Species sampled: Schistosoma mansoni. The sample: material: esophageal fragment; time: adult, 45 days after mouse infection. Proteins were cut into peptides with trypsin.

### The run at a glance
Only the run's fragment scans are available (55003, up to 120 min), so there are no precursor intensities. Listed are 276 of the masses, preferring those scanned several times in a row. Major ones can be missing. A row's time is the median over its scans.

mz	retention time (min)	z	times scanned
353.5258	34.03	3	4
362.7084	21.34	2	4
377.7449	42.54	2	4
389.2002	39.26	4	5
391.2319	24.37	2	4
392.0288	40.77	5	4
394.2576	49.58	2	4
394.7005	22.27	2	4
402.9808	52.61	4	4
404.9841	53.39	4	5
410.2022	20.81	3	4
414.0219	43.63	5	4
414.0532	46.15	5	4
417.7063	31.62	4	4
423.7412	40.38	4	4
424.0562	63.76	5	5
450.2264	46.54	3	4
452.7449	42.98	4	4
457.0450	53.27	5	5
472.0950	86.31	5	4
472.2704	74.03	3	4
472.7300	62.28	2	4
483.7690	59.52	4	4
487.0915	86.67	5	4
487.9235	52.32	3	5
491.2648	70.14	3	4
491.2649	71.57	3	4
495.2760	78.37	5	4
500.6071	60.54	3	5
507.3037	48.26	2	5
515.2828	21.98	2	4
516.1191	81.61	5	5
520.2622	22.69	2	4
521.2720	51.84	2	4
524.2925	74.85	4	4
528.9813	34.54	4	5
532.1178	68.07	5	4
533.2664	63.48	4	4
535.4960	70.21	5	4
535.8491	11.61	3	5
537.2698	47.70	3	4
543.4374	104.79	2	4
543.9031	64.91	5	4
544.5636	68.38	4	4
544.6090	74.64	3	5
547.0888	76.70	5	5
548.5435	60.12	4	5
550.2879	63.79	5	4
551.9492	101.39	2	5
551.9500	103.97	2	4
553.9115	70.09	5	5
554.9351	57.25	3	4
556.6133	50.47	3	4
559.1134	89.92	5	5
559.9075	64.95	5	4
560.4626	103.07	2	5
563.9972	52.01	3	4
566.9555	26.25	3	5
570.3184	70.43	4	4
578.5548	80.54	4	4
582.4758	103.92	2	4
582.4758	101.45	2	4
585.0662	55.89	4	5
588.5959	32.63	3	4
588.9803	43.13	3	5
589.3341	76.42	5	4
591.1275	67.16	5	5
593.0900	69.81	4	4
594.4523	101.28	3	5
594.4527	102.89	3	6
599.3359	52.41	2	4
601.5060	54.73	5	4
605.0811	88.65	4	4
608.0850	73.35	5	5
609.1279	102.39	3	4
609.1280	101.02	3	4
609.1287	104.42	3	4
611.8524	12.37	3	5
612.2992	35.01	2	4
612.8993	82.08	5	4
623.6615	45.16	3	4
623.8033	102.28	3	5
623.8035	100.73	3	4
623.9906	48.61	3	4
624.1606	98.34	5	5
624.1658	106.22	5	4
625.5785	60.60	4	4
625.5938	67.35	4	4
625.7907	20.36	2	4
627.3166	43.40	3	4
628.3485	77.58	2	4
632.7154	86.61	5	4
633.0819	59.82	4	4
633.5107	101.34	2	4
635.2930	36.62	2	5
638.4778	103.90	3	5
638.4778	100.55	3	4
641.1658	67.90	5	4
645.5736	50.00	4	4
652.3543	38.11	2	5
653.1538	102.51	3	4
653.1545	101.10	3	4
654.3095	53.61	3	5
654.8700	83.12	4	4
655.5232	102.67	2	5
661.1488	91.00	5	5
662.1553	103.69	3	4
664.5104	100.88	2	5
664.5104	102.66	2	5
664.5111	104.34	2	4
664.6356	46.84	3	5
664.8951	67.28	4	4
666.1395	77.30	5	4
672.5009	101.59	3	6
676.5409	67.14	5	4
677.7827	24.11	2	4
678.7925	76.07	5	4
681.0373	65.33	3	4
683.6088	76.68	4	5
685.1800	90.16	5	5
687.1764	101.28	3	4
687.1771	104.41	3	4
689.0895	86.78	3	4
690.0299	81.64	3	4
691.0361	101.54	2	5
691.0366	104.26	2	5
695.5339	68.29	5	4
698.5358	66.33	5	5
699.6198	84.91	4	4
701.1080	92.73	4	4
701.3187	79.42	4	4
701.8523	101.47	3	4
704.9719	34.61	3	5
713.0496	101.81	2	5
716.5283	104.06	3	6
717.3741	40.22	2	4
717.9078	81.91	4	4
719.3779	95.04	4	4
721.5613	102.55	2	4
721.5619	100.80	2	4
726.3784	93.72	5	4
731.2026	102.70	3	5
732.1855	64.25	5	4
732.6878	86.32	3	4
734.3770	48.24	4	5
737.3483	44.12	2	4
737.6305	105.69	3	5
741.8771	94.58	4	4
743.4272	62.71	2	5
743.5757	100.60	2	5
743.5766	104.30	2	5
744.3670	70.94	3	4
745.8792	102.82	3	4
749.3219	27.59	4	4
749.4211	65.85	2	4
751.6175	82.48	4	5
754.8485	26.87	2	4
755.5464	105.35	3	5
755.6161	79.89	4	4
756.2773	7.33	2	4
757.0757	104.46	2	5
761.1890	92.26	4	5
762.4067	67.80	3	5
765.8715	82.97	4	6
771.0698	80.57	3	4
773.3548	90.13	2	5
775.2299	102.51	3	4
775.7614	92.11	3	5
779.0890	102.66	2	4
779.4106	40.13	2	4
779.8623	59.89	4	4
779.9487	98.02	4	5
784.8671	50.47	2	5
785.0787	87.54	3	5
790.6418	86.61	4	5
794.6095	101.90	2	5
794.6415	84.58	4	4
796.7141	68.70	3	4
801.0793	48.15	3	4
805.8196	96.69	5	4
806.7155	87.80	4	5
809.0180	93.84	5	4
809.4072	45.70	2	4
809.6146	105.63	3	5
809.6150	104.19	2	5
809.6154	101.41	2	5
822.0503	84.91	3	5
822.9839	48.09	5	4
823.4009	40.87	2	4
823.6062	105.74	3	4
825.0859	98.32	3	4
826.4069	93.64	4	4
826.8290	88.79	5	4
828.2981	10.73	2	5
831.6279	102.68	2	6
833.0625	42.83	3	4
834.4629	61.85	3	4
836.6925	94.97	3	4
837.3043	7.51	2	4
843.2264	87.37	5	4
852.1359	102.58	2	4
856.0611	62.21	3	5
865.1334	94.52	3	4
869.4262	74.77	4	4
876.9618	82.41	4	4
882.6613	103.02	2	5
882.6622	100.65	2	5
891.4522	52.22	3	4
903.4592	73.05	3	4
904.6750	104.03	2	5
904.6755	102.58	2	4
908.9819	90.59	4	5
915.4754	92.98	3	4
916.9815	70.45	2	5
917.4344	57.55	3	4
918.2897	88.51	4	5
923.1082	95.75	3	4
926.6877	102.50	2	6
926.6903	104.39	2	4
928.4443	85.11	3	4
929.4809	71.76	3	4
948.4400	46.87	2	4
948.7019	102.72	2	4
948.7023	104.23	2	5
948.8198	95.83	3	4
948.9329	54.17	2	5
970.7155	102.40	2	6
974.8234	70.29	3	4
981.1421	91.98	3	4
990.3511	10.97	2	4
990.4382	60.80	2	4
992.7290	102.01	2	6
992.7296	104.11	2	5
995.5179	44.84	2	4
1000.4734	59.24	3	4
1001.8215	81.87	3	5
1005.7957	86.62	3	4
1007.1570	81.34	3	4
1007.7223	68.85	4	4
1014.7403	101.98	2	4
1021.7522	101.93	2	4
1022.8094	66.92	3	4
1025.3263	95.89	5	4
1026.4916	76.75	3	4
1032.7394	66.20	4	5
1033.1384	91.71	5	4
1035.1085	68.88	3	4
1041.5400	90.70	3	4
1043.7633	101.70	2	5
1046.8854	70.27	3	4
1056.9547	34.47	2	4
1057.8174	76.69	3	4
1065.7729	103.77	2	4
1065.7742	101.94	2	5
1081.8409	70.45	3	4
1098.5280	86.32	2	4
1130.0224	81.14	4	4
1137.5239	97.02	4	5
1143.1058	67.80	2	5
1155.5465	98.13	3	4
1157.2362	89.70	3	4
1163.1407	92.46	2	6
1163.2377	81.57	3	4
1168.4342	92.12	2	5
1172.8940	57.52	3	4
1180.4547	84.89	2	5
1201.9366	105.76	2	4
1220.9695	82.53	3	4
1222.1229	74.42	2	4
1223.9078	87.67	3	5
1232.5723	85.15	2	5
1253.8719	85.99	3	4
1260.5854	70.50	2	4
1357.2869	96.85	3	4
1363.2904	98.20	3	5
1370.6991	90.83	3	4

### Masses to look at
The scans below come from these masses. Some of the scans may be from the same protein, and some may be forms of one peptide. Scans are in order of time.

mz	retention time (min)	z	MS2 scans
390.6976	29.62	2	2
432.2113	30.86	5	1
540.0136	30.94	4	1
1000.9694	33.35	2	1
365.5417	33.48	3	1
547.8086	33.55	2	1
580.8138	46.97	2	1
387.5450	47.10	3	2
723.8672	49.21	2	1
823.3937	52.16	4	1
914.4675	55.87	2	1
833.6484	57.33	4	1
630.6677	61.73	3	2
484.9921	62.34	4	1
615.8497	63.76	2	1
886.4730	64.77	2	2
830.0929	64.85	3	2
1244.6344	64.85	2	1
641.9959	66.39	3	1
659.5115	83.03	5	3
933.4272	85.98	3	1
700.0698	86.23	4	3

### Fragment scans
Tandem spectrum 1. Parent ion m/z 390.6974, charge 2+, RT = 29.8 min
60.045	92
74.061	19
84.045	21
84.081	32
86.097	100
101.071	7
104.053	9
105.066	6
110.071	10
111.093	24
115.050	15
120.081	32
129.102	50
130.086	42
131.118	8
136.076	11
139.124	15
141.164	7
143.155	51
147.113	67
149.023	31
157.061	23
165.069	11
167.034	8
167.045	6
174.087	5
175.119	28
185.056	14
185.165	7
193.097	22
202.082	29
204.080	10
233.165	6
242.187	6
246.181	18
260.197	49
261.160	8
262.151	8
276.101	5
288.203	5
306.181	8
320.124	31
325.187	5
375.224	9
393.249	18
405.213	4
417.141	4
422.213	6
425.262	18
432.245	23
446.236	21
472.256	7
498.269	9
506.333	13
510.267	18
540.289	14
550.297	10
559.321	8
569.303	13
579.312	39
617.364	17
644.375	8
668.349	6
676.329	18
What each peak is: y1 at 147.11, y2 at 260.20, y3 at 375.22, y4 at 432.25, y5 at 579.31, b2 at 202.08, y1-H2O at 129.10, y1-NH3 at 130.09, y2-H2O at 242.19, y6-NH3 at 676.33, b2-NH3 at 185.06, a1 at 60.05, a2 at 174.09, int. FGD at 320.12, immonium K-NH3 at 84.08, immonium L/I at 86.10, immonium F at 120.08
Likeliest peptide: SNFGDLK (99%)
From: Taurocyamine kinase (Smp_194770, P16641)

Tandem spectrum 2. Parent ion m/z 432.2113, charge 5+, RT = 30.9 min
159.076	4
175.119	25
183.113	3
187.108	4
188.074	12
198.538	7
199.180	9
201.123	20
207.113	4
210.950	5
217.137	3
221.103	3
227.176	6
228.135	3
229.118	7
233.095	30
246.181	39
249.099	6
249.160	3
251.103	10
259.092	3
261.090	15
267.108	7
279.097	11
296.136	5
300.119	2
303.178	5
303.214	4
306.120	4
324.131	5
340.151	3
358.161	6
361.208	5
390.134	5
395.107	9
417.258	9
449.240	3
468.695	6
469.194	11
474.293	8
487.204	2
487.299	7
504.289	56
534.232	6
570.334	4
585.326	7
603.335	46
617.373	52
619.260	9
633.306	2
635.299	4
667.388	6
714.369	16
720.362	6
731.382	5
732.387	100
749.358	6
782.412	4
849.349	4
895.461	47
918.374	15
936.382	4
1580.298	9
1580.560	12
What each peak is: y1 at 175.12, y2 at 303.21, y3 at 417.26, y4 at 504.29, y5 at 617.37, y7 at 895.46, b2 at 159.08, b3 at 296.14, b6 at 619.26, b8 at 849.35, b9 at 936.38, b9++ at 468.70, b9-H2O at 918.37, int. LS-H2O at 183.11, int. SV at 187.11, int. LS at 201.12, int. GGI at 228.14, int. DL at 229.12, int. EH-H2O at 249.10, int. YD-CO at 251.10, int. EH at 267.11, int. YD at 279.10, int. HGE-H2O at 306.12, int. HGE at 324.13
Likeliest peptide: GTHGEHTESVGGIYDLSNKR (99%)
From: Taurocyamine kinase (Smp_194770, P16641)

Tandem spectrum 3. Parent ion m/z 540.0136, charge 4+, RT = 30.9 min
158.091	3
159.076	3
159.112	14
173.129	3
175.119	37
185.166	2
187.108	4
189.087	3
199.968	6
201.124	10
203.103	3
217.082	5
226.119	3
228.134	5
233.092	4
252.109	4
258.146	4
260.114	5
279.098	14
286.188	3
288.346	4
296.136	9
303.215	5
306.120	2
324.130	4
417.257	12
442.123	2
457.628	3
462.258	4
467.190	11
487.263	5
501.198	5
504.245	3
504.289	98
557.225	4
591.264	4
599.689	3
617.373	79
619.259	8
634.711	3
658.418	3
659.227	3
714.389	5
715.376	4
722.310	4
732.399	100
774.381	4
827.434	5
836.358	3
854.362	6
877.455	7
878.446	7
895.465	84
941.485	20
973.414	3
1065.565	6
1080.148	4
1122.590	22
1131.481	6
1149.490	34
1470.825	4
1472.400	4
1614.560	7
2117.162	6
Same neutral mass as scan 2, at another charge and at about the same time. The peaks in common include that scan's b3, b6, y1, y2, y3, y4, y5 and y7.
What each peak is: y1 at 175.12, y2 at 303.22, y3 at 417.26, y4 at 504.29, y5 at 617.37, y6 at 732.40, y7 at 895.47, y9 at 1065.57, y10 at 1122.59, b2 at 159.08, b3 at 296.14, b6 at 619.26, b12 at 1149.49, y1-NH3 at 158.09, y2-NH3 at 286.19, y4-NH3 at 487.26, y6-H2O at 714.39, y6-NH3 at 715.38, y7-H2O at 877.46, b12-H2O at 1131.48, a6 at 591.26, int. SV-CO at 159.11, int. LS-CO at 173.13, int. SV at 187.11, int. ES-CO at 189.09, int. LS at 201.12, int. ES at 217.08, int. GGI at 228.13, int. YD at 279.10, int. HGE-H2O at 306.12, int. HGE at 324.13
Likeliest peptide: GTHGEHTESVGGIYDLSNKR (99%)
From: Taurocyamine kinase (Smp_194770, P16641)

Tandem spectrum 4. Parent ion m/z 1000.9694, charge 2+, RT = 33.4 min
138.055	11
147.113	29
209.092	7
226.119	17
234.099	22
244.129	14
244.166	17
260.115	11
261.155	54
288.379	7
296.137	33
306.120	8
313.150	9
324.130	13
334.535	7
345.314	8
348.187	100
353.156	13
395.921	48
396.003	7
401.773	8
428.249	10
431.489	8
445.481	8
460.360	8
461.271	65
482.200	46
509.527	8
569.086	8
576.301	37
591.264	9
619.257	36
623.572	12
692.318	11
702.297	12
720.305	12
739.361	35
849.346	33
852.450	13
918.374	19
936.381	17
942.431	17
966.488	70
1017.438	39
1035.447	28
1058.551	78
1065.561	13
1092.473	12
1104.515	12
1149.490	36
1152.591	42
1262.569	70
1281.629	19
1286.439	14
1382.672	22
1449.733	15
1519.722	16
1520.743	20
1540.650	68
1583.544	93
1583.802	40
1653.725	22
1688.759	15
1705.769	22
Compared with scan 2, this peptide measures about 156.10 Da lighter. Recurring here: that scan's b3, b6, b8 and b9. Shifted by that mass: scan 2's y2 to 147.11 (y1 here), y3 to 261.16 (y2 here), y4 to 348.19 (y3 here), y5 to 461.27 (y4 here), y7 to 739.36 (y6 here).
What each peak is: y1 at 147.11, y2 at 261.16, y3 at 348.19, y4 at 461.27, y5 at 576.30, y6 at 739.36, y7 at 852.45, y9 at 966.49, y10 at 1065.56, y11 at 1152.59, y12 at 1281.63, y13 at 1382.67, y14 at 1519.72, b3 at 296.14, b4 at 353.16, b5 at 482.20, b6 at 619.26, b7 at 720.31, b8 at 849.35, b9 at 936.38, b10 at 1035.45, b11 at 1092.47, b12 at 1149.49, b13 at 1262.57, b15 at 1540.65, b16 at 1653.73, y2-NH3 at 244.13, y16-NH3 at 1688.76, b7-H2O at 702.30, b9-H2O at 918.37, b10-H2O at 1017.44, a6 at 591.26, int. HGE-H2O at 306.12, int. HGE at 324.13
Likeliest peptide: GTHGEHTESVGGIYDLSNK (99%)
From: Taurocyamine kinase (Smp_194770, P16641)

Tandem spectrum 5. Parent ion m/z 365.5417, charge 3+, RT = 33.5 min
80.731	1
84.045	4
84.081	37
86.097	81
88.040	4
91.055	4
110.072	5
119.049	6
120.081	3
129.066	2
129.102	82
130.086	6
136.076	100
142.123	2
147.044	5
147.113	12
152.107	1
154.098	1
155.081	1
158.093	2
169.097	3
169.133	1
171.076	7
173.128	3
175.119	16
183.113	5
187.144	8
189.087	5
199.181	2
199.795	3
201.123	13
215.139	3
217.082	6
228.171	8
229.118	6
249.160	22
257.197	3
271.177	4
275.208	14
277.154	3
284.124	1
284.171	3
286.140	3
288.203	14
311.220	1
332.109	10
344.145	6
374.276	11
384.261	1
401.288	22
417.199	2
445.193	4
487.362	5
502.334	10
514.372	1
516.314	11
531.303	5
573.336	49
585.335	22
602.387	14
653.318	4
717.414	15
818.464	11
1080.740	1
What each peak is: y1 at 147.11, y2 at 275.21, y3 at 374.28, y4 at 487.36, y5 at 602.39, y6 at 717.41, y7 at 818.46, b2 at 277.15, y1-H2O at 129.10, y1-NH3 at 130.09, y2-H2O at 257.20, a2 at 249.16, int. LT-CO at 187.14, int. TD-CO at 189.09, int. DI-CO at 201.12, int. LT at 215.14, int. TD at 217.08, int. VK at 228.17, int. DI at 229.12, int. TDD at 332.11, int. DDI at 344.15, int. LTDD at 445.19, immonium K-NH3 at 84.08, immonium L/I at 86.10, immonium D at 88.04, immonium Y at 136.08
Likeliest peptide: YLTDDIVKK (99%)
From: Taurocyamine kinase (Smp_194770, P16641)

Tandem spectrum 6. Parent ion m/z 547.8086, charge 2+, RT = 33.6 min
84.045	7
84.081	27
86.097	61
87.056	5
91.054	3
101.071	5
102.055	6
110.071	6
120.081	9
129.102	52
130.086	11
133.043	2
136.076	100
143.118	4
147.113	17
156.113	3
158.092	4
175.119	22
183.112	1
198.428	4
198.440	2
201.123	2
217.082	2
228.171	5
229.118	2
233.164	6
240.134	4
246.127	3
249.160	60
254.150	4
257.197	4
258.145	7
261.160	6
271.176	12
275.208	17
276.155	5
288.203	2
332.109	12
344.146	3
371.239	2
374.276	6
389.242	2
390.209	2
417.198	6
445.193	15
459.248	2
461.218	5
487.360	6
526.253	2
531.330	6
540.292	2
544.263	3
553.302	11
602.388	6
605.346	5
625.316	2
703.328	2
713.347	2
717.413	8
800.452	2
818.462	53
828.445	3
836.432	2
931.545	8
The same neutral mass as scan 5, in a different charge state and at about the same time. Shared peaks include that scan's y1, y2, y3, y4, y5, y6 and y7.
What each peak is: y1 at 147.11, y2 at 275.21, y3 at 374.28, y4 at 487.36, y5 at 602.39, y6 at 717.41, y7 at 818.46, y8 at 931.55, y1-H2O at 129.10, y1-NH3 at 130.09, y2-H2O at 257.20, y7-H2O at 800.45, b6-H2O at 703.33, a2 at 249.16, int. DI-CO at 201.12, int. TD at 217.08, int. VK at 228.17, int. DI at 229.12, int. TDD at 332.11, int. DDI at 344.15, int. LTDD at 445.19, immonium K-NH3 at 84.08, immonium L/I at 86.10, immonium Y at 136.08
Likeliest peptide: YLTDDIVKK (99%)
From: Taurocyamine kinase (Smp_194770, P16641)

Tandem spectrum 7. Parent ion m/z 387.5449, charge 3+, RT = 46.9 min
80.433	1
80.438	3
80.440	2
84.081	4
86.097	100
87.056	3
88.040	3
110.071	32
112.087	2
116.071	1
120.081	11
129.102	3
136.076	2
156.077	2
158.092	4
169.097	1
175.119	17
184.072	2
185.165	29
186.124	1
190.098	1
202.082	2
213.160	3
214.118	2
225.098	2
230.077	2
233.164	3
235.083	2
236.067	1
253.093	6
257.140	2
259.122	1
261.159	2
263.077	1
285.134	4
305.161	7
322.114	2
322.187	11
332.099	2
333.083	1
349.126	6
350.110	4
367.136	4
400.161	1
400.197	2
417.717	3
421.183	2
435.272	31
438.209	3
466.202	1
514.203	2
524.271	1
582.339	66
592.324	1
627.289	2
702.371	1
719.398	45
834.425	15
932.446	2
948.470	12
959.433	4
What each peak is: y1 at 175.12, y2 at 322.19, y3 at 435.27, y4 at 582.34, y5 at 719.40, y6 at 834.43, y6++ at 417.72, y7 at 948.47, y8++ at 524.27, b2 at 213.16, y1-NH3 at 158.09, y2-NH3 at 305.16, y5-NH3 at 702.37, a2 at 185.17, int. VN-CO at 186.12, int. ND-CO at 202.08, int. VN at 214.12, int. DH-CO at 225.10, int. ND at 230.08, int. FL-CO at 233.16, int. DH at 253.09, int. HF-CO at 257.14, int. FL at 261.16, int. HF at 285.13, int. NDH at 367.14, int. DHF at 400.16, int. VNDH at 466.20, int. NDHF at 514.20, immonium L/I at 86.10, immonium N at 87.06, immonium D at 88.04, immonium H at 110.07, immonium R-NH3 at 112.09, immonium F at 120.08
Likeliest peptide: LVNDHFLFR (99%)
From: Taurocyamine kinase (Smp_194770, P16641)

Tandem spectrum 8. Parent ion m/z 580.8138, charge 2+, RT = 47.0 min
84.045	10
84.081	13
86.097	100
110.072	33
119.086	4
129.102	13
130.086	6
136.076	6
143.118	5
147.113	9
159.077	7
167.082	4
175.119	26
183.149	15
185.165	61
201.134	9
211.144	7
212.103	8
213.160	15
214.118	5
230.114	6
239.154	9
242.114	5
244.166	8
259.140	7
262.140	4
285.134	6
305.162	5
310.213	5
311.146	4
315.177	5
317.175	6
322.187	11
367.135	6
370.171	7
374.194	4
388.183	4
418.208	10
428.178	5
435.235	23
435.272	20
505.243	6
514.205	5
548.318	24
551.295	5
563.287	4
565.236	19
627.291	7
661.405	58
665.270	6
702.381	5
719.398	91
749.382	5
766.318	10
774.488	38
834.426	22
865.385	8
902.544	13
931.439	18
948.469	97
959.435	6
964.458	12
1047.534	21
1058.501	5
Same neutral mass as scan 7, in a different charge state and at about the same time. Shared peaks include scan 7's b2, y1, y2, y3, y5, y6 and y7.
What each peak is: y1 at 175.12, y2 at 322.19, y3 at 435.27, y5 at 719.40, y6 at 834.43, y7 at 948.47, y8 at 1047.53, b2 at 213.16, y2-NH3 at 305.16, y7-NH3 at 931.44, a2 at 185.17, int. VN at 214.12, int. HF at 285.13, int. NDH at 367.14, int. NDHF at 514.21, immonium L/I at 86.10, immonium H at 110.07
Likeliest peptide: LVNDHFLFR (99%)
From: Taurocyamine kinase (Smp_194770, P16641)

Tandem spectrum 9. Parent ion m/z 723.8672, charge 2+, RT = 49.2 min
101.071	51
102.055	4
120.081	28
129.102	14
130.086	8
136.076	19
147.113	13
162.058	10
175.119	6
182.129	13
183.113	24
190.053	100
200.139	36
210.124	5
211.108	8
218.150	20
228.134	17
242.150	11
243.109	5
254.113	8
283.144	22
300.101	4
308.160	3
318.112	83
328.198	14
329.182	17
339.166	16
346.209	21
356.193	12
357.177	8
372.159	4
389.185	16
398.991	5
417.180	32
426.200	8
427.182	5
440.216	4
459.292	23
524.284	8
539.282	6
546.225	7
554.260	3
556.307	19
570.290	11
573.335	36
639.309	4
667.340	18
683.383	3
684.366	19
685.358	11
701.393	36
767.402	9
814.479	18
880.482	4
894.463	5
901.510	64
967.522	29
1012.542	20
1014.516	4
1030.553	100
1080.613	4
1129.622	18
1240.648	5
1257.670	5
What each peak is: y1 at 147.11, y2 at 218.15, y3 at 346.21, y4 at 459.29, y5 at 573.34, y6 at 701.39, y7 at 814.48, y8 at 901.51, y9 at 1030.55, y10 at 1129.62, y11 at 1257.67, b1 at 190.05, b2 at 318.11, b3 at 417.18, b4 at 546.23, y1-H2O at 129.10, y1-NH3 at 130.09, y2-H2O at 200.14, y3-H2O at 328.20, y3-NH3 at 329.18, y5-NH3 at 556.31, y6-NH3 at 684.37, y9-H2O at 1012.54, y11-NH3 at 1240.65, b2-CH4SO at 254.11, b2-H2O at 300.10, a1 at 162.06, a3 at 389.19, int. QV at 228.13, int. LQ at 242.15, int. QN at 243.11, int. QVE-H2O at 339.17, int. LQN at 356.19, int. QVE at 357.18, immonium Q at 101.07, immonium E at 102.06
Likeliest peptide: (ac)-M(ox)QVESLQNLQAK (99%)
From: Taurocyamine kinase (Smp_194770, P16641)
Probably mixed in: FYSSASGDEM(ox)ISLKDYVSR/3 at m/z 724.34, with y1 at 175.12, y4 at 524.28, y5 at 639.31, y6 at 767.40, y8 at 967.52

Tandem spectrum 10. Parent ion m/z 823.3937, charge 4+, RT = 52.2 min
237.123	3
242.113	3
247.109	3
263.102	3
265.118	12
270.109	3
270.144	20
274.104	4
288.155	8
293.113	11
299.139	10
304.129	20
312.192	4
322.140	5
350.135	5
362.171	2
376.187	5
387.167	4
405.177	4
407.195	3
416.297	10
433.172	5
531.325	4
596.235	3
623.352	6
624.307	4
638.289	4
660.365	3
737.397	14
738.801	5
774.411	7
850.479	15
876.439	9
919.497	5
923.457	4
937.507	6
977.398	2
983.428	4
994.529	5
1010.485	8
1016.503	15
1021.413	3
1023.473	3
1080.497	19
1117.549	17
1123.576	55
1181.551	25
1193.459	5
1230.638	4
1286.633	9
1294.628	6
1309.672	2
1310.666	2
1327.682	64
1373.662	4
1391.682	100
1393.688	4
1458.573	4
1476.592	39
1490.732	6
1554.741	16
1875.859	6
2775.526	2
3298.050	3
What each peak is: y3 at 416.30, y4 at 531.33, y5 at 660.37, y7 at 876.44, y8 at 1023.47, y9 at 1080.50, y10 at 1181.55, y11 at 1294.63, y12 at 1391.68, y13 at 1554.74, y16 at 1875.86, b6 at 623.35, b7 at 737.40, b8 at 850.48, b9 at 937.51, b10 at 994.53, b11 at 1123.58, b12 at 1286.63, y9-CH4SO at 1016.50, y10-CH4SO at 1117.55, y11-CH4SO at 1230.64, y12-CH4SO at 1327.68, y12-H2O at 1373.66, b9-H2O at 919.50, int. TY-CO at 237.12, int. TY-H2O at 247.11, int. TY at 265.12, int. SGE at 274.10, int. EY at 293.11, int. GTY-H2O at 304.13, int. PLT at 312.19, int. GTY at 322.14, int. GEY at 350.14
Likeliest peptide: ISTALHNLSGEYEGTYYPLTGM(ox)SEEDRIK (99%)
From: Taurocyamine kinase (Smp_194770, P16641)

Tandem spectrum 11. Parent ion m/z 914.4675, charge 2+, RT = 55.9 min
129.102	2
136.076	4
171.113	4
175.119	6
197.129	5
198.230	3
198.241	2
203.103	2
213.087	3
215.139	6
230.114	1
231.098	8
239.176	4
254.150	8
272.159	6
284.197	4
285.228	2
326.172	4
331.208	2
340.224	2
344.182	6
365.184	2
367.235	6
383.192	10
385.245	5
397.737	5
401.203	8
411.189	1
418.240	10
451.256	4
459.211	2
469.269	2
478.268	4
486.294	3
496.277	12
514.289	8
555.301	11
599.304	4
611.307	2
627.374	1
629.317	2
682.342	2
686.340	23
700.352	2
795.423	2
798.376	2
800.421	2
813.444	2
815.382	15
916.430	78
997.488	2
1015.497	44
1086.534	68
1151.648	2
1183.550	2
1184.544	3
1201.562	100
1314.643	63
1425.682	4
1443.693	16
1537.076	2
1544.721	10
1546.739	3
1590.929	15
What each peak is: y1 at 175.12, y3 at 331.21, y4 at 418.24, y5 at 555.30, y6 at 686.34, y7 at 815.38, y8 at 916.43, y9 at 1015.50, y10 at 1086.53, y11 at 1201.56, y12 at 1314.64, y13 at 1443.69, y14 at 1544.72, b2 at 171.11, b3 at 284.20, b4 at 385.25, b5 at 514.29, b6 at 627.37, b8 at 813.44, y9-H2O at 997.49, y11-H2O at 1183.55, y11-NH3 at 1184.54, y13-H2O at 1425.68, b4-H2O at 367.24, b5-H2O at 496.28, b8-H2O at 795.42, a5 at 486.29, int. LT-H2O at 197.13, int. TE-CO at 203.10, int. TE-H2O at 213.09, int. LT at 215.14, int. TE at 231.10, int. GLT-H2O at 254.15, int. GLT at 272.16, int. LTE-H2O at 326.17, int. LTE at 344.18, int. GLTE at 401.20, int. TELD at 459.21
Likeliest peptide: LGLTELDAVTEMHSGVR (99%)
From: Taurocyamine kinase (Smp_194770, P16641)

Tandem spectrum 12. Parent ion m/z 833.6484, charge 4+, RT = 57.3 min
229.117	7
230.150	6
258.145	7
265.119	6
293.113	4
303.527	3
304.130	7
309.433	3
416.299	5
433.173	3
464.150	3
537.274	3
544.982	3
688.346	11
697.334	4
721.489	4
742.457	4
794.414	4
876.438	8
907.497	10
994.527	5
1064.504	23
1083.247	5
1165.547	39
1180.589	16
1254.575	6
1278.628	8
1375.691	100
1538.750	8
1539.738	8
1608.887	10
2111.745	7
What each peak is: y3 at 416.30, y7 at 876.44, y9 at 1064.50, y10 at 1165.55, y11 at 1278.63, y12 at 1375.69, y12++ at 688.35, y13 at 1538.75, b2 at 258.15, b7 at 794.41, b8 at 907.50, b9 at 994.53, b11 at 1180.59, a2 at 230.15, int. TY at 265.12, int. EY at 293.11
Likeliest peptide: (cam)-ISTALHNLSGEYEGTYYPLTGMSEEDRIK (35%)
From: Taurocyamine kinase (Smp_194770, P16641), if the peptide is right

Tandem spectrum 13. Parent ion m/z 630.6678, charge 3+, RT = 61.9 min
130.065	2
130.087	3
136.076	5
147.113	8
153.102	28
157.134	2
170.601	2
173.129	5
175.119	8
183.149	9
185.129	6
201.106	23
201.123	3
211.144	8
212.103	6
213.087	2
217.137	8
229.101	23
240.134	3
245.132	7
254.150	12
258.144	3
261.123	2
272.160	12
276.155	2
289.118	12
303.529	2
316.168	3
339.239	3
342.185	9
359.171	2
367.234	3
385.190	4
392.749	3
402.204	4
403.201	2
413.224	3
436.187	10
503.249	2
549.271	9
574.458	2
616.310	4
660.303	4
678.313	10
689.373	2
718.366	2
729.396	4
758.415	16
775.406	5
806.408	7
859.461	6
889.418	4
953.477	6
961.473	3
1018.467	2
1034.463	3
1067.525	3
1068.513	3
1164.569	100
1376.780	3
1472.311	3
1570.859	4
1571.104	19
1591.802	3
What each peak is: y1 at 147.11, y2 at 276.16, y3 at 436.19, y4 at 549.27, y5 at 678.31, y6 at 806.41, y7 at 953.48, y8 at 1067.53, y9 at 1164.57, y12++ at 718.37, b2 at 211.14, b3 at 342.19, y1-NH3 at 130.09, y2-H2O at 258.14, y5-H2O at 660.30, a2 at 183.15, int. LA-CO at 157.13, int. SL-CO at 173.13, int. LA at 185.13, int. PM-CO at 201.11, int. SL at 201.12, int. PN at 212.10, int. ML-CO at 217.14, int. PM at 229.10, int. ML at 245.13, int. LAS-H2O at 254.15, int. LAS at 272.16, int. MLA at 316.17, int. PNF at 359.17, int. MLAS at 403.20, int. PMLA at 413.22, int. PNFKE at 616.31, int. PNFKEI at 729.40
Likeliest peptide: IPMLASLPNFKEIC(cam)EK (99%)
From: Taurocyamine kinase (Smp_194770, P16641)

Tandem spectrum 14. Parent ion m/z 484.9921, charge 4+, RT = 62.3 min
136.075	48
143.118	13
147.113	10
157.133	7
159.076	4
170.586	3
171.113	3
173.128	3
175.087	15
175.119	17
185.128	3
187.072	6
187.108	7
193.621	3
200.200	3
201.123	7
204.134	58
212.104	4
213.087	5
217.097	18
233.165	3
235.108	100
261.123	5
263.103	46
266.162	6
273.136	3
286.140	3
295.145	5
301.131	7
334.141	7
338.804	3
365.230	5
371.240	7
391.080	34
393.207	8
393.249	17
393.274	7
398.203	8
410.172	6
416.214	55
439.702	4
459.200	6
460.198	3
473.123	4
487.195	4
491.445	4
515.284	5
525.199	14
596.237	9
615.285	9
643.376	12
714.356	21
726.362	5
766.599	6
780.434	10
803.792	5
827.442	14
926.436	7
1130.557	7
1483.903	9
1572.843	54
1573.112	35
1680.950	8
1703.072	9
What each peak is: y1 at 147.11, y2 at 204.13, y4 at 416.21, y5 at 515.28, y6 at 643.38, y7 at 780.43, b2 at 263.10, b3 at 410.17, b4 at 525.20, b5 at 596.24, y2-NH3 at 187.11, y4-H2O at 398.20, a2 at 235.11, int. AV-CO at 143.12, int. IA-CO at 157.13, int. DA-CO at 159.08, int. AV at 171.11, int. IA at 185.13, int. DA at 187.07, int. PD at 213.09, int. HK at 266.16, int. YH-CO at 273.14, int. DAV at 286.14, int. FF at 295.15, int. YH at 301.13, int. FDA at 334.14, int. HKV at 365.23, int. ADYH at 487.20, immonium Y at 136.08
Likeliest peptide: DFFDAVIADYHKVPDGK (99%)
From: Taurocyamine kinase (Smp_194770, P16641)

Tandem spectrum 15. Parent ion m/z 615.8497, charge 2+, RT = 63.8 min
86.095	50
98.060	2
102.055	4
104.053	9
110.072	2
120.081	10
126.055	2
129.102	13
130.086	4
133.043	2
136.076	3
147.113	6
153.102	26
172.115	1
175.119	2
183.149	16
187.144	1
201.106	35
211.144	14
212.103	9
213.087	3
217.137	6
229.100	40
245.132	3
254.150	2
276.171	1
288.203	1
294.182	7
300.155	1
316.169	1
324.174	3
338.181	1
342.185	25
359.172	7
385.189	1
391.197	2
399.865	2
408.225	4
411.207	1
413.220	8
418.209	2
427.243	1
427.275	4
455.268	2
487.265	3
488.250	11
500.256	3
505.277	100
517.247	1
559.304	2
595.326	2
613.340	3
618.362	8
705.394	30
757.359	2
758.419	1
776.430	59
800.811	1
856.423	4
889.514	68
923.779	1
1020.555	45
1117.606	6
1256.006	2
Relative to scan 13, the neutral mass is about 659.30 Da lighter. The peaks in common include that scan's b2, b3 and y1. Shifted by that mass: scan 13's y7 to 294.18 (y2 here), y8 to 408.23 (y3 here), y9 to 505.28 (y4 here).
What each peak is: y1 at 147.11, y2 at 294.18, y3 at 408.23, y4 at 505.28, y5 at 618.36, y6 at 705.39, y7 at 776.43, y8 at 889.51, y9 at 1020.56, y10 at 1117.61, y10++ at 559.30, b2 at 211.14, b3 at 342.19, b4 at 455.27, b6 at 613.34, y1-H2O at 129.10, y1-NH3 at 130.09, y2-H2O at 276.17, y3-NH3 at 391.20, y4-H2O at 487.27, y4-NH3 at 488.25, y7-H2O at 758.42, b3-H2O at 324.17, b6-H2O at 595.33, a2 at 183.15, a4 at 427.28, int. PM-CO at 201.11, int. PN at 212.10, int. ML-CO at 217.14, int. PM at 229.10, int. ML at 245.13, int. MLA at 316.17, int. PNF at 359.17, int. PMLA at 413.22, int. PMLAS at 500.26, immonium L/I at 86.10, immonium M at 104.05, immonium F at 120.08
Likeliest peptide: IPMLASLPNFK (99%)
From: Taurocyamine kinase (Smp_194770, P16641)

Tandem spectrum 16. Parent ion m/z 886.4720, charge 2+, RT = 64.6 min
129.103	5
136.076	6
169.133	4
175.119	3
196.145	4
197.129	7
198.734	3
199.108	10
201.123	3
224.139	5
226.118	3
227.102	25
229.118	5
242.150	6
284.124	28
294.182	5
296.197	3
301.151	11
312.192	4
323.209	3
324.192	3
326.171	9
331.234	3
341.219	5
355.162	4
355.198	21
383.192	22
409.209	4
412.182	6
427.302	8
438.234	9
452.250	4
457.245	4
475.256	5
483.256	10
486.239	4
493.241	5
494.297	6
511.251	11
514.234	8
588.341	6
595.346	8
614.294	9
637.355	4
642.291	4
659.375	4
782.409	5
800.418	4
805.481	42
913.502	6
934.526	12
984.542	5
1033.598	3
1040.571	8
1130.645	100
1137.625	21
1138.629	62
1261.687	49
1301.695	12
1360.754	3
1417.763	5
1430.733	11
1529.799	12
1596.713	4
What each peak is: y3 at 331.23, y4 at 494.30, y5 at 595.35, y7 at 805.48, y8 at 934.53, y9 at 1033.60, y10 at 1130.65, y11 at 1261.69, y12 at 1360.75, y13 at 1417.76, b3 at 226.12, b4 at 355.16, b5 at 412.18, b6 at 511.25, b7 at 642.29, y1-H2O at 129.10, y2-NH3 at 201.12, y14-NH3 at 1529.80, b6-H2O at 493.24, a6 at 483.26, a7 at 614.29, int. PV-CO at 169.13, int. PV at 197.13, int. PE-CO at 199.11, int. PE at 227.10, int. VE at 229.12, int. PEG at 284.12, int. PLT-H2O at 294.18, int. PLT at 312.19, int. PVE at 326.17, int. PEGV at 383.19, int. PLTY at 475.26, int. PEGVM at 514.23, int. PLTYL at 588.34, int. PVEPLT at 637.36, int. PLTYLA at 659.38, immonium Y at 136.08
Likeliest peptide: GAPEGVMPVEPLTYLAK (99%)
From: Taurocyamine kinase (Smp_194770, P16641)

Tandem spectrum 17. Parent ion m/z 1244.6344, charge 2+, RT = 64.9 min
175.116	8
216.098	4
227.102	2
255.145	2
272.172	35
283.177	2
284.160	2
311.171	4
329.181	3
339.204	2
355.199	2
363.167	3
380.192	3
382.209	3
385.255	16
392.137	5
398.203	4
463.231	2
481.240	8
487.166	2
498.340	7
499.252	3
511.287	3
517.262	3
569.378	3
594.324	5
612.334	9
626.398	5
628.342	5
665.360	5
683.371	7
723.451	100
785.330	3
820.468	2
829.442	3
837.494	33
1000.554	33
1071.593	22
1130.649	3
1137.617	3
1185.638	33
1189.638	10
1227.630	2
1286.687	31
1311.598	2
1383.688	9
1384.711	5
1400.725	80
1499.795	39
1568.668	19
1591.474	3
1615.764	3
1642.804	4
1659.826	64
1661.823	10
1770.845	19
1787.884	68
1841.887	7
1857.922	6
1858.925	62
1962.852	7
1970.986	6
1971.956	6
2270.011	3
What each peak is: y1 at 175.12, y2 at 272.17, y3 at 385.26, y4 at 498.34, y5 at 569.38, y6 at 626.40, y7 at 723.45, y8 at 837.49, y9 at 1000.55, y10 at 1071.59, y11 at 1185.64, y12 at 1286.69, y13 at 1400.73, y14 at 1499.80, y15 at 1659.83, y16 at 1787.88, y17 at 1858.93, b6 at 517.26, b9 at 829.44, y2-NH3 at 255.15, y8-NH3 at 820.47, y15-NH3 at 1642.80, y16-NH3 at 1770.85, y17-NH3 at 1841.89, b3-H2O at 284.16, b5-H2O at 398.20, b6-H2O at 499.25, b7-H2O at 612.33, b8-H2O at 683.37, int. NT at 216.10, int. LGGT at 329.18, int. PGAL at 339.20
Likeliest peptide: TSLGGTLAQC(cam)VNTNAYNPGALLPR (99%)
From: Taurocyamine kinase (Smp_194770, P16641)

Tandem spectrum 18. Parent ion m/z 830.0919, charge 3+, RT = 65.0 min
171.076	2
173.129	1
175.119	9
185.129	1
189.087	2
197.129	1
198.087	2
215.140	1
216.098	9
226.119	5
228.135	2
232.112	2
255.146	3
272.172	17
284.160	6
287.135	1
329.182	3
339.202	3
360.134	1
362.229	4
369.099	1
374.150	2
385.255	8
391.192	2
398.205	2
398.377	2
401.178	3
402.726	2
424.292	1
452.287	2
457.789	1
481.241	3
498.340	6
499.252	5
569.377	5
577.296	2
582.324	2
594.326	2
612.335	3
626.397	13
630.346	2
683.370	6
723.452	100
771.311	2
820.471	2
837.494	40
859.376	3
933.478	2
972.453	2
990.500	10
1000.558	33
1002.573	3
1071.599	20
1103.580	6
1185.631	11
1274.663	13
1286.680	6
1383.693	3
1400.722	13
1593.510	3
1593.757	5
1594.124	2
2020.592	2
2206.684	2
The same neutral mass as scan 17, at another charge and at about the same time. Recurring here: scan 17's y6, y7, y8, y9, y10, y11, y12 and y13.
What each peak is: y1 at 175.12, y2 at 272.17, y3 at 385.26, y4 at 498.34, y5 at 569.38, y6 at 626.40, y7 at 723.45, y7++ at 362.23, y8 at 837.49, y9 at 1000.56, y10 at 1071.60, y11 at 1185.63, y12 at 1286.68, y13 at 1400.72, b2 at 189.09, b7 at 630.35, y2-NH3 at 255.15, y8-NH3 at 820.47, y13-NH3 at 1383.69, b2-H2O at 171.08, b3-H2O at 284.16, b5-H2O at 398.21, b6-H2O at 499.25, b7-H2O at 612.34, b8-H2O at 683.37, b10-NH3 at 972.45, int. LA at 185.13, int. TL-H2O at 197.13, int. NT-H2O at 198.09, int. TL at 215.14, int. NT at 216.10, int. PGA at 226.12, int. LGG at 228.14, int. TNA at 287.14, int. LGGT at 329.18, int. PGAL at 339.20, int. AQC(cam) at 360.13, int. C(cam)VN at 374.15, int. NTNA at 401.18, int. PGALL at 452.29
Likeliest peptide: TSLGGTLAQC(cam)VNTNAYNPGALLPR (99%)
From: Taurocyamine kinase (Smp_194770, P16641)

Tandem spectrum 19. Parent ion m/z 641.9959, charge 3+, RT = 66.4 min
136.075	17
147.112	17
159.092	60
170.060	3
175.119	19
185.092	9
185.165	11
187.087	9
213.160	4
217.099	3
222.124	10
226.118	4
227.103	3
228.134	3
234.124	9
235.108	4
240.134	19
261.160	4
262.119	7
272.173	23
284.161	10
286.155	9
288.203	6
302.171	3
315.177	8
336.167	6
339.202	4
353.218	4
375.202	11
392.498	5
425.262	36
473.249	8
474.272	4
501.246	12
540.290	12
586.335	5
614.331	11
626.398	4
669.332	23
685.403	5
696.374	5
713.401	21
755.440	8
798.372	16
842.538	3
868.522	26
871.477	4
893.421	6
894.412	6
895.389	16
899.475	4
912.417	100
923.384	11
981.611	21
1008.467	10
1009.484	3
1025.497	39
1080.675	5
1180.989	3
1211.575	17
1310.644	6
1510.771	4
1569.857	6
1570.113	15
What each peak is: y1 at 175.12, y2 at 288.20, y3 at 425.26, y4 at 540.29, y5 at 669.33, y6 at 798.37, y7 at 912.42, y8 at 1025.50, y9 at 1211.58, y10 at 1310.64, b2 at 240.13, b4 at 501.25, b5 at 614.33, b6 at 713.40, b7 at 899.48, y7-H2O at 894.41, y7-NH3 at 895.39, y8-NH3 at 1008.47, b2-H2O at 222.12, b3-H2O at 336.17, b6-NH3 at 696.37, a4 at 473.25, a5 at 586.34, a6 at 685.40, a7 at 871.48, int. LV-CO at 185.17, int. LV at 213.16, int. IN at 228.13, int. NF-CO at 234.12, int. FL at 261.16, int. NF at 262.12, int. VW at 286.16, int. NFL at 375.20, int. NFLV at 474.27, immonium W at 159.09
Likeliest peptide: (pyro)-QKNFLVWINEEDHIR (99%)
From: Taurocyamine kinase (Smp_194770, P16641)
Probably mixed in: TTVLLEQLIPR/2 at m/z 641.89, with y2 at 272.17, b3 at 302.17, y5 at 626.40, y6 at 755.44, y7 at 868.52, y8 at 981.61, y9 at 1080.68

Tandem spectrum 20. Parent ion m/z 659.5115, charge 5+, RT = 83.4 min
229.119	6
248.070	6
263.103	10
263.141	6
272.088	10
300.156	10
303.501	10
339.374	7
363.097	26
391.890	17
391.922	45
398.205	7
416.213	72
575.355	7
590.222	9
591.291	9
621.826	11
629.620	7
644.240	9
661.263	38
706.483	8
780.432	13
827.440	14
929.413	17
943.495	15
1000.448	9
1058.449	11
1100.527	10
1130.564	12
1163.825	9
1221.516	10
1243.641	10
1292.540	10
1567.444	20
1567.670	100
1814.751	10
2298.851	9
What each peak is: y4 at 416.21, y7 at 780.43, y8 at 943.50, y11++ at 621.83, b2 at 248.07, b3 at 363.10, b5 at 590.22, b6 at 661.26, y4-H2O at 398.21, b6-NH3 at 644.24, int. IAD at 300.16
Likeliest peptide: SC(cam)DLNAYETFRDFFDAVIADYHKVPDGK (90%)
From: Taurocyamine kinase (Smp_194770, P16641)

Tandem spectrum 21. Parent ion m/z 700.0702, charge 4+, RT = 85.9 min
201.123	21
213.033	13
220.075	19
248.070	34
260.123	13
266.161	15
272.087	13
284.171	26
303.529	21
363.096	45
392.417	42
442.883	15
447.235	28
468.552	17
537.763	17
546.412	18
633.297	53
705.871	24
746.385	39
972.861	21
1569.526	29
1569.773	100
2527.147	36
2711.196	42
Against scan 20, this peptide measures about 496.27 Da lighter. Shared peaks include scan 20's b2 and b3. Moved by the same mass: scan 20's y7 to 284.17 (y2 here), y8 to 447.24 (y3 here).
What each peak is: y2 at 284.17, y3 at 447.24, y5 at 633.30, y6 at 746.39, b2 at 248.07, b3 at 363.10, y2-H2O at 266.16, a2 at 220.08
Likeliest peptide: SC(cam)DLNAYETFRDFFDAVIADYHK (90%)
From: Taurocyamine kinase (Smp_194770, P16641)

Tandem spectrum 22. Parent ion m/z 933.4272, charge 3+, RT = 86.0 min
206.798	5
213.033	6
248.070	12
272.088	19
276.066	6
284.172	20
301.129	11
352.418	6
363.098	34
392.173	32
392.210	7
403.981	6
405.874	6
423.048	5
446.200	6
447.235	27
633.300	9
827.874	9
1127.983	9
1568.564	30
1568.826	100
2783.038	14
What each peak is: y2 at 284.17, y3 at 447.24, y5 at 633.30, b2 at 248.07, b3 at 363.10
Likeliest peptide: SC(cam)DLNAYETFRDFFDAVIADYHK with an M+1 precursor (60%)
From: Taurocyamine kinase (Smp_194770, P16641), if the peptide is right

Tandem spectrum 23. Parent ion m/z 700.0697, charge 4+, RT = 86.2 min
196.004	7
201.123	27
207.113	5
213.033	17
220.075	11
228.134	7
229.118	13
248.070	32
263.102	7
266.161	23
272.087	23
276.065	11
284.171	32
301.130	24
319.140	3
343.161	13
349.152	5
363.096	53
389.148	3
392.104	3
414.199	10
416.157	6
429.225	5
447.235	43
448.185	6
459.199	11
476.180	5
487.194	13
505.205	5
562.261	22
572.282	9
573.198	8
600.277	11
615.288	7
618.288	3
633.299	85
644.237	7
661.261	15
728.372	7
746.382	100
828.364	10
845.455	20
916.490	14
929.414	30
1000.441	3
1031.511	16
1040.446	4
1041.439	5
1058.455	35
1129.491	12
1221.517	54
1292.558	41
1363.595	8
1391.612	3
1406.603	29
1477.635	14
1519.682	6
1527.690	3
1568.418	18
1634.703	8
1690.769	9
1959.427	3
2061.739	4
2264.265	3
Same precursor as scan 21 and at about the same time. Shared peaks include that scan's b2, b3, y2, y3, y5 and y6.
What each peak is: y2 at 284.17, y3 at 447.24, y4 at 562.26, y5 at 633.30, y6 at 746.38, y7 at 845.46, y8 at 916.49, y9 at 1031.51, b2 at 248.07, b3 at 363.10, b4 at 476.18, b6 at 661.26, y2-H2O at 266.16, y3-H2O at 429.23, y5-H2O at 615.29, y6-H2O at 728.37, b5-NH3 at 573.20, b6-NH3 at 644.24, a2 at 220.08, a4 at 448.19, int. DL-CO at 201.12, int. LN at 228.13, int. DL at 229.12, int. DF at 263.10, int. C(cam)D at 276.07, int. YH at 301.13, int. DLN at 343.16, int. NAY at 349.15, int. C(cam)DL at 389.15, int. DLNA at 414.20, int. DYH at 416.16, int. ADYH at 487.19
Likeliest peptide: SC(cam)DLNAYETFRDFFDAVIADYHK (99%)
From: Taurocyamine kinase (Smp_194770, P16641)

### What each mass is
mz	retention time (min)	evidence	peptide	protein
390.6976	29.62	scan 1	SNFGDLK	Smp_194770
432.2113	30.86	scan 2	GTHGEHTESVGGIYDLSNKR	Smp_194770
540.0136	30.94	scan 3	GTHGEHTESVGGIYDLSNKR	Smp_194770
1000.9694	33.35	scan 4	GTHGEHTESVGGIYDLSNK	Smp_194770
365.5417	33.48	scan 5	YLTDDIVKK	Smp_194770
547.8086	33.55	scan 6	YLTDDIVKK	Smp_194770
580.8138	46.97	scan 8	LVNDHFLFR	Smp_194770
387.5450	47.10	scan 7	LVNDHFLFR	Smp_194770
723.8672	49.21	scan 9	(ac)-M(ox)QVESLQNLQAK	Smp_194770
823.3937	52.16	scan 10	ISTALHNLSGEYEGTYYPLTGM(ox)SEEDRIK	Smp_194770
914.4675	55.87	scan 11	LGLTELDAVTEMHSGVR	Smp_194770
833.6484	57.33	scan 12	(cam)-ISTALHNLSGEYEGTYYPLTGMSEEDRIK (only a guess)	Smp_194770, if the peptide is right
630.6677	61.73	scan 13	IPMLASLPNFKEIC(cam)EK	Smp_194770
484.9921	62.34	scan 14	DFFDAVIADYHKVPDGK	Smp_194770
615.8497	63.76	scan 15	IPMLASLPNFK	Smp_194770
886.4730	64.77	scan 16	GAPEGVMPVEPLTYLAK	Smp_194770
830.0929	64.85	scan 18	TSLGGTLAQC(cam)VNTNAYNPGALLPR	Smp_194770
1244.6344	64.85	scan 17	TSLGGTLAQC(cam)VNTNAYNPGALLPR	Smp_194770
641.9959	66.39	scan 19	(pyro)-QKNFLVWINEEDHIR	Smp_194770
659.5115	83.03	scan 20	SC(cam)DLNAYETFRDFFDAVIADYHKVPDGK	Smp_194770
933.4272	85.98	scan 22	SC(cam)DLNAYETFRDFFDAVIADYHK with an M+1 precursor (uncertain)	Smp_194770, if the peptide is right
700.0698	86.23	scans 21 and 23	SC(cam)DLNAYETFRDFFDAVIADYHK	Smp_194770

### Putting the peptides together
- Scans 1, 2, 3, 4, 5, 6, 7, 8, 9, 10, 11, 13, 14, 15, 16, 17, 18, 19, 20, 21 and 23: 16 peptides of Taurocyamine kinase (Smp_194770, P16641). These scans cover residues 31-42, 56-64, 70-121, 127-133, 179-216, 242-256, 314-329, 336-355, 357-373 and 388-404 of its 746 residues. Scans 12 and 22 may belong here too.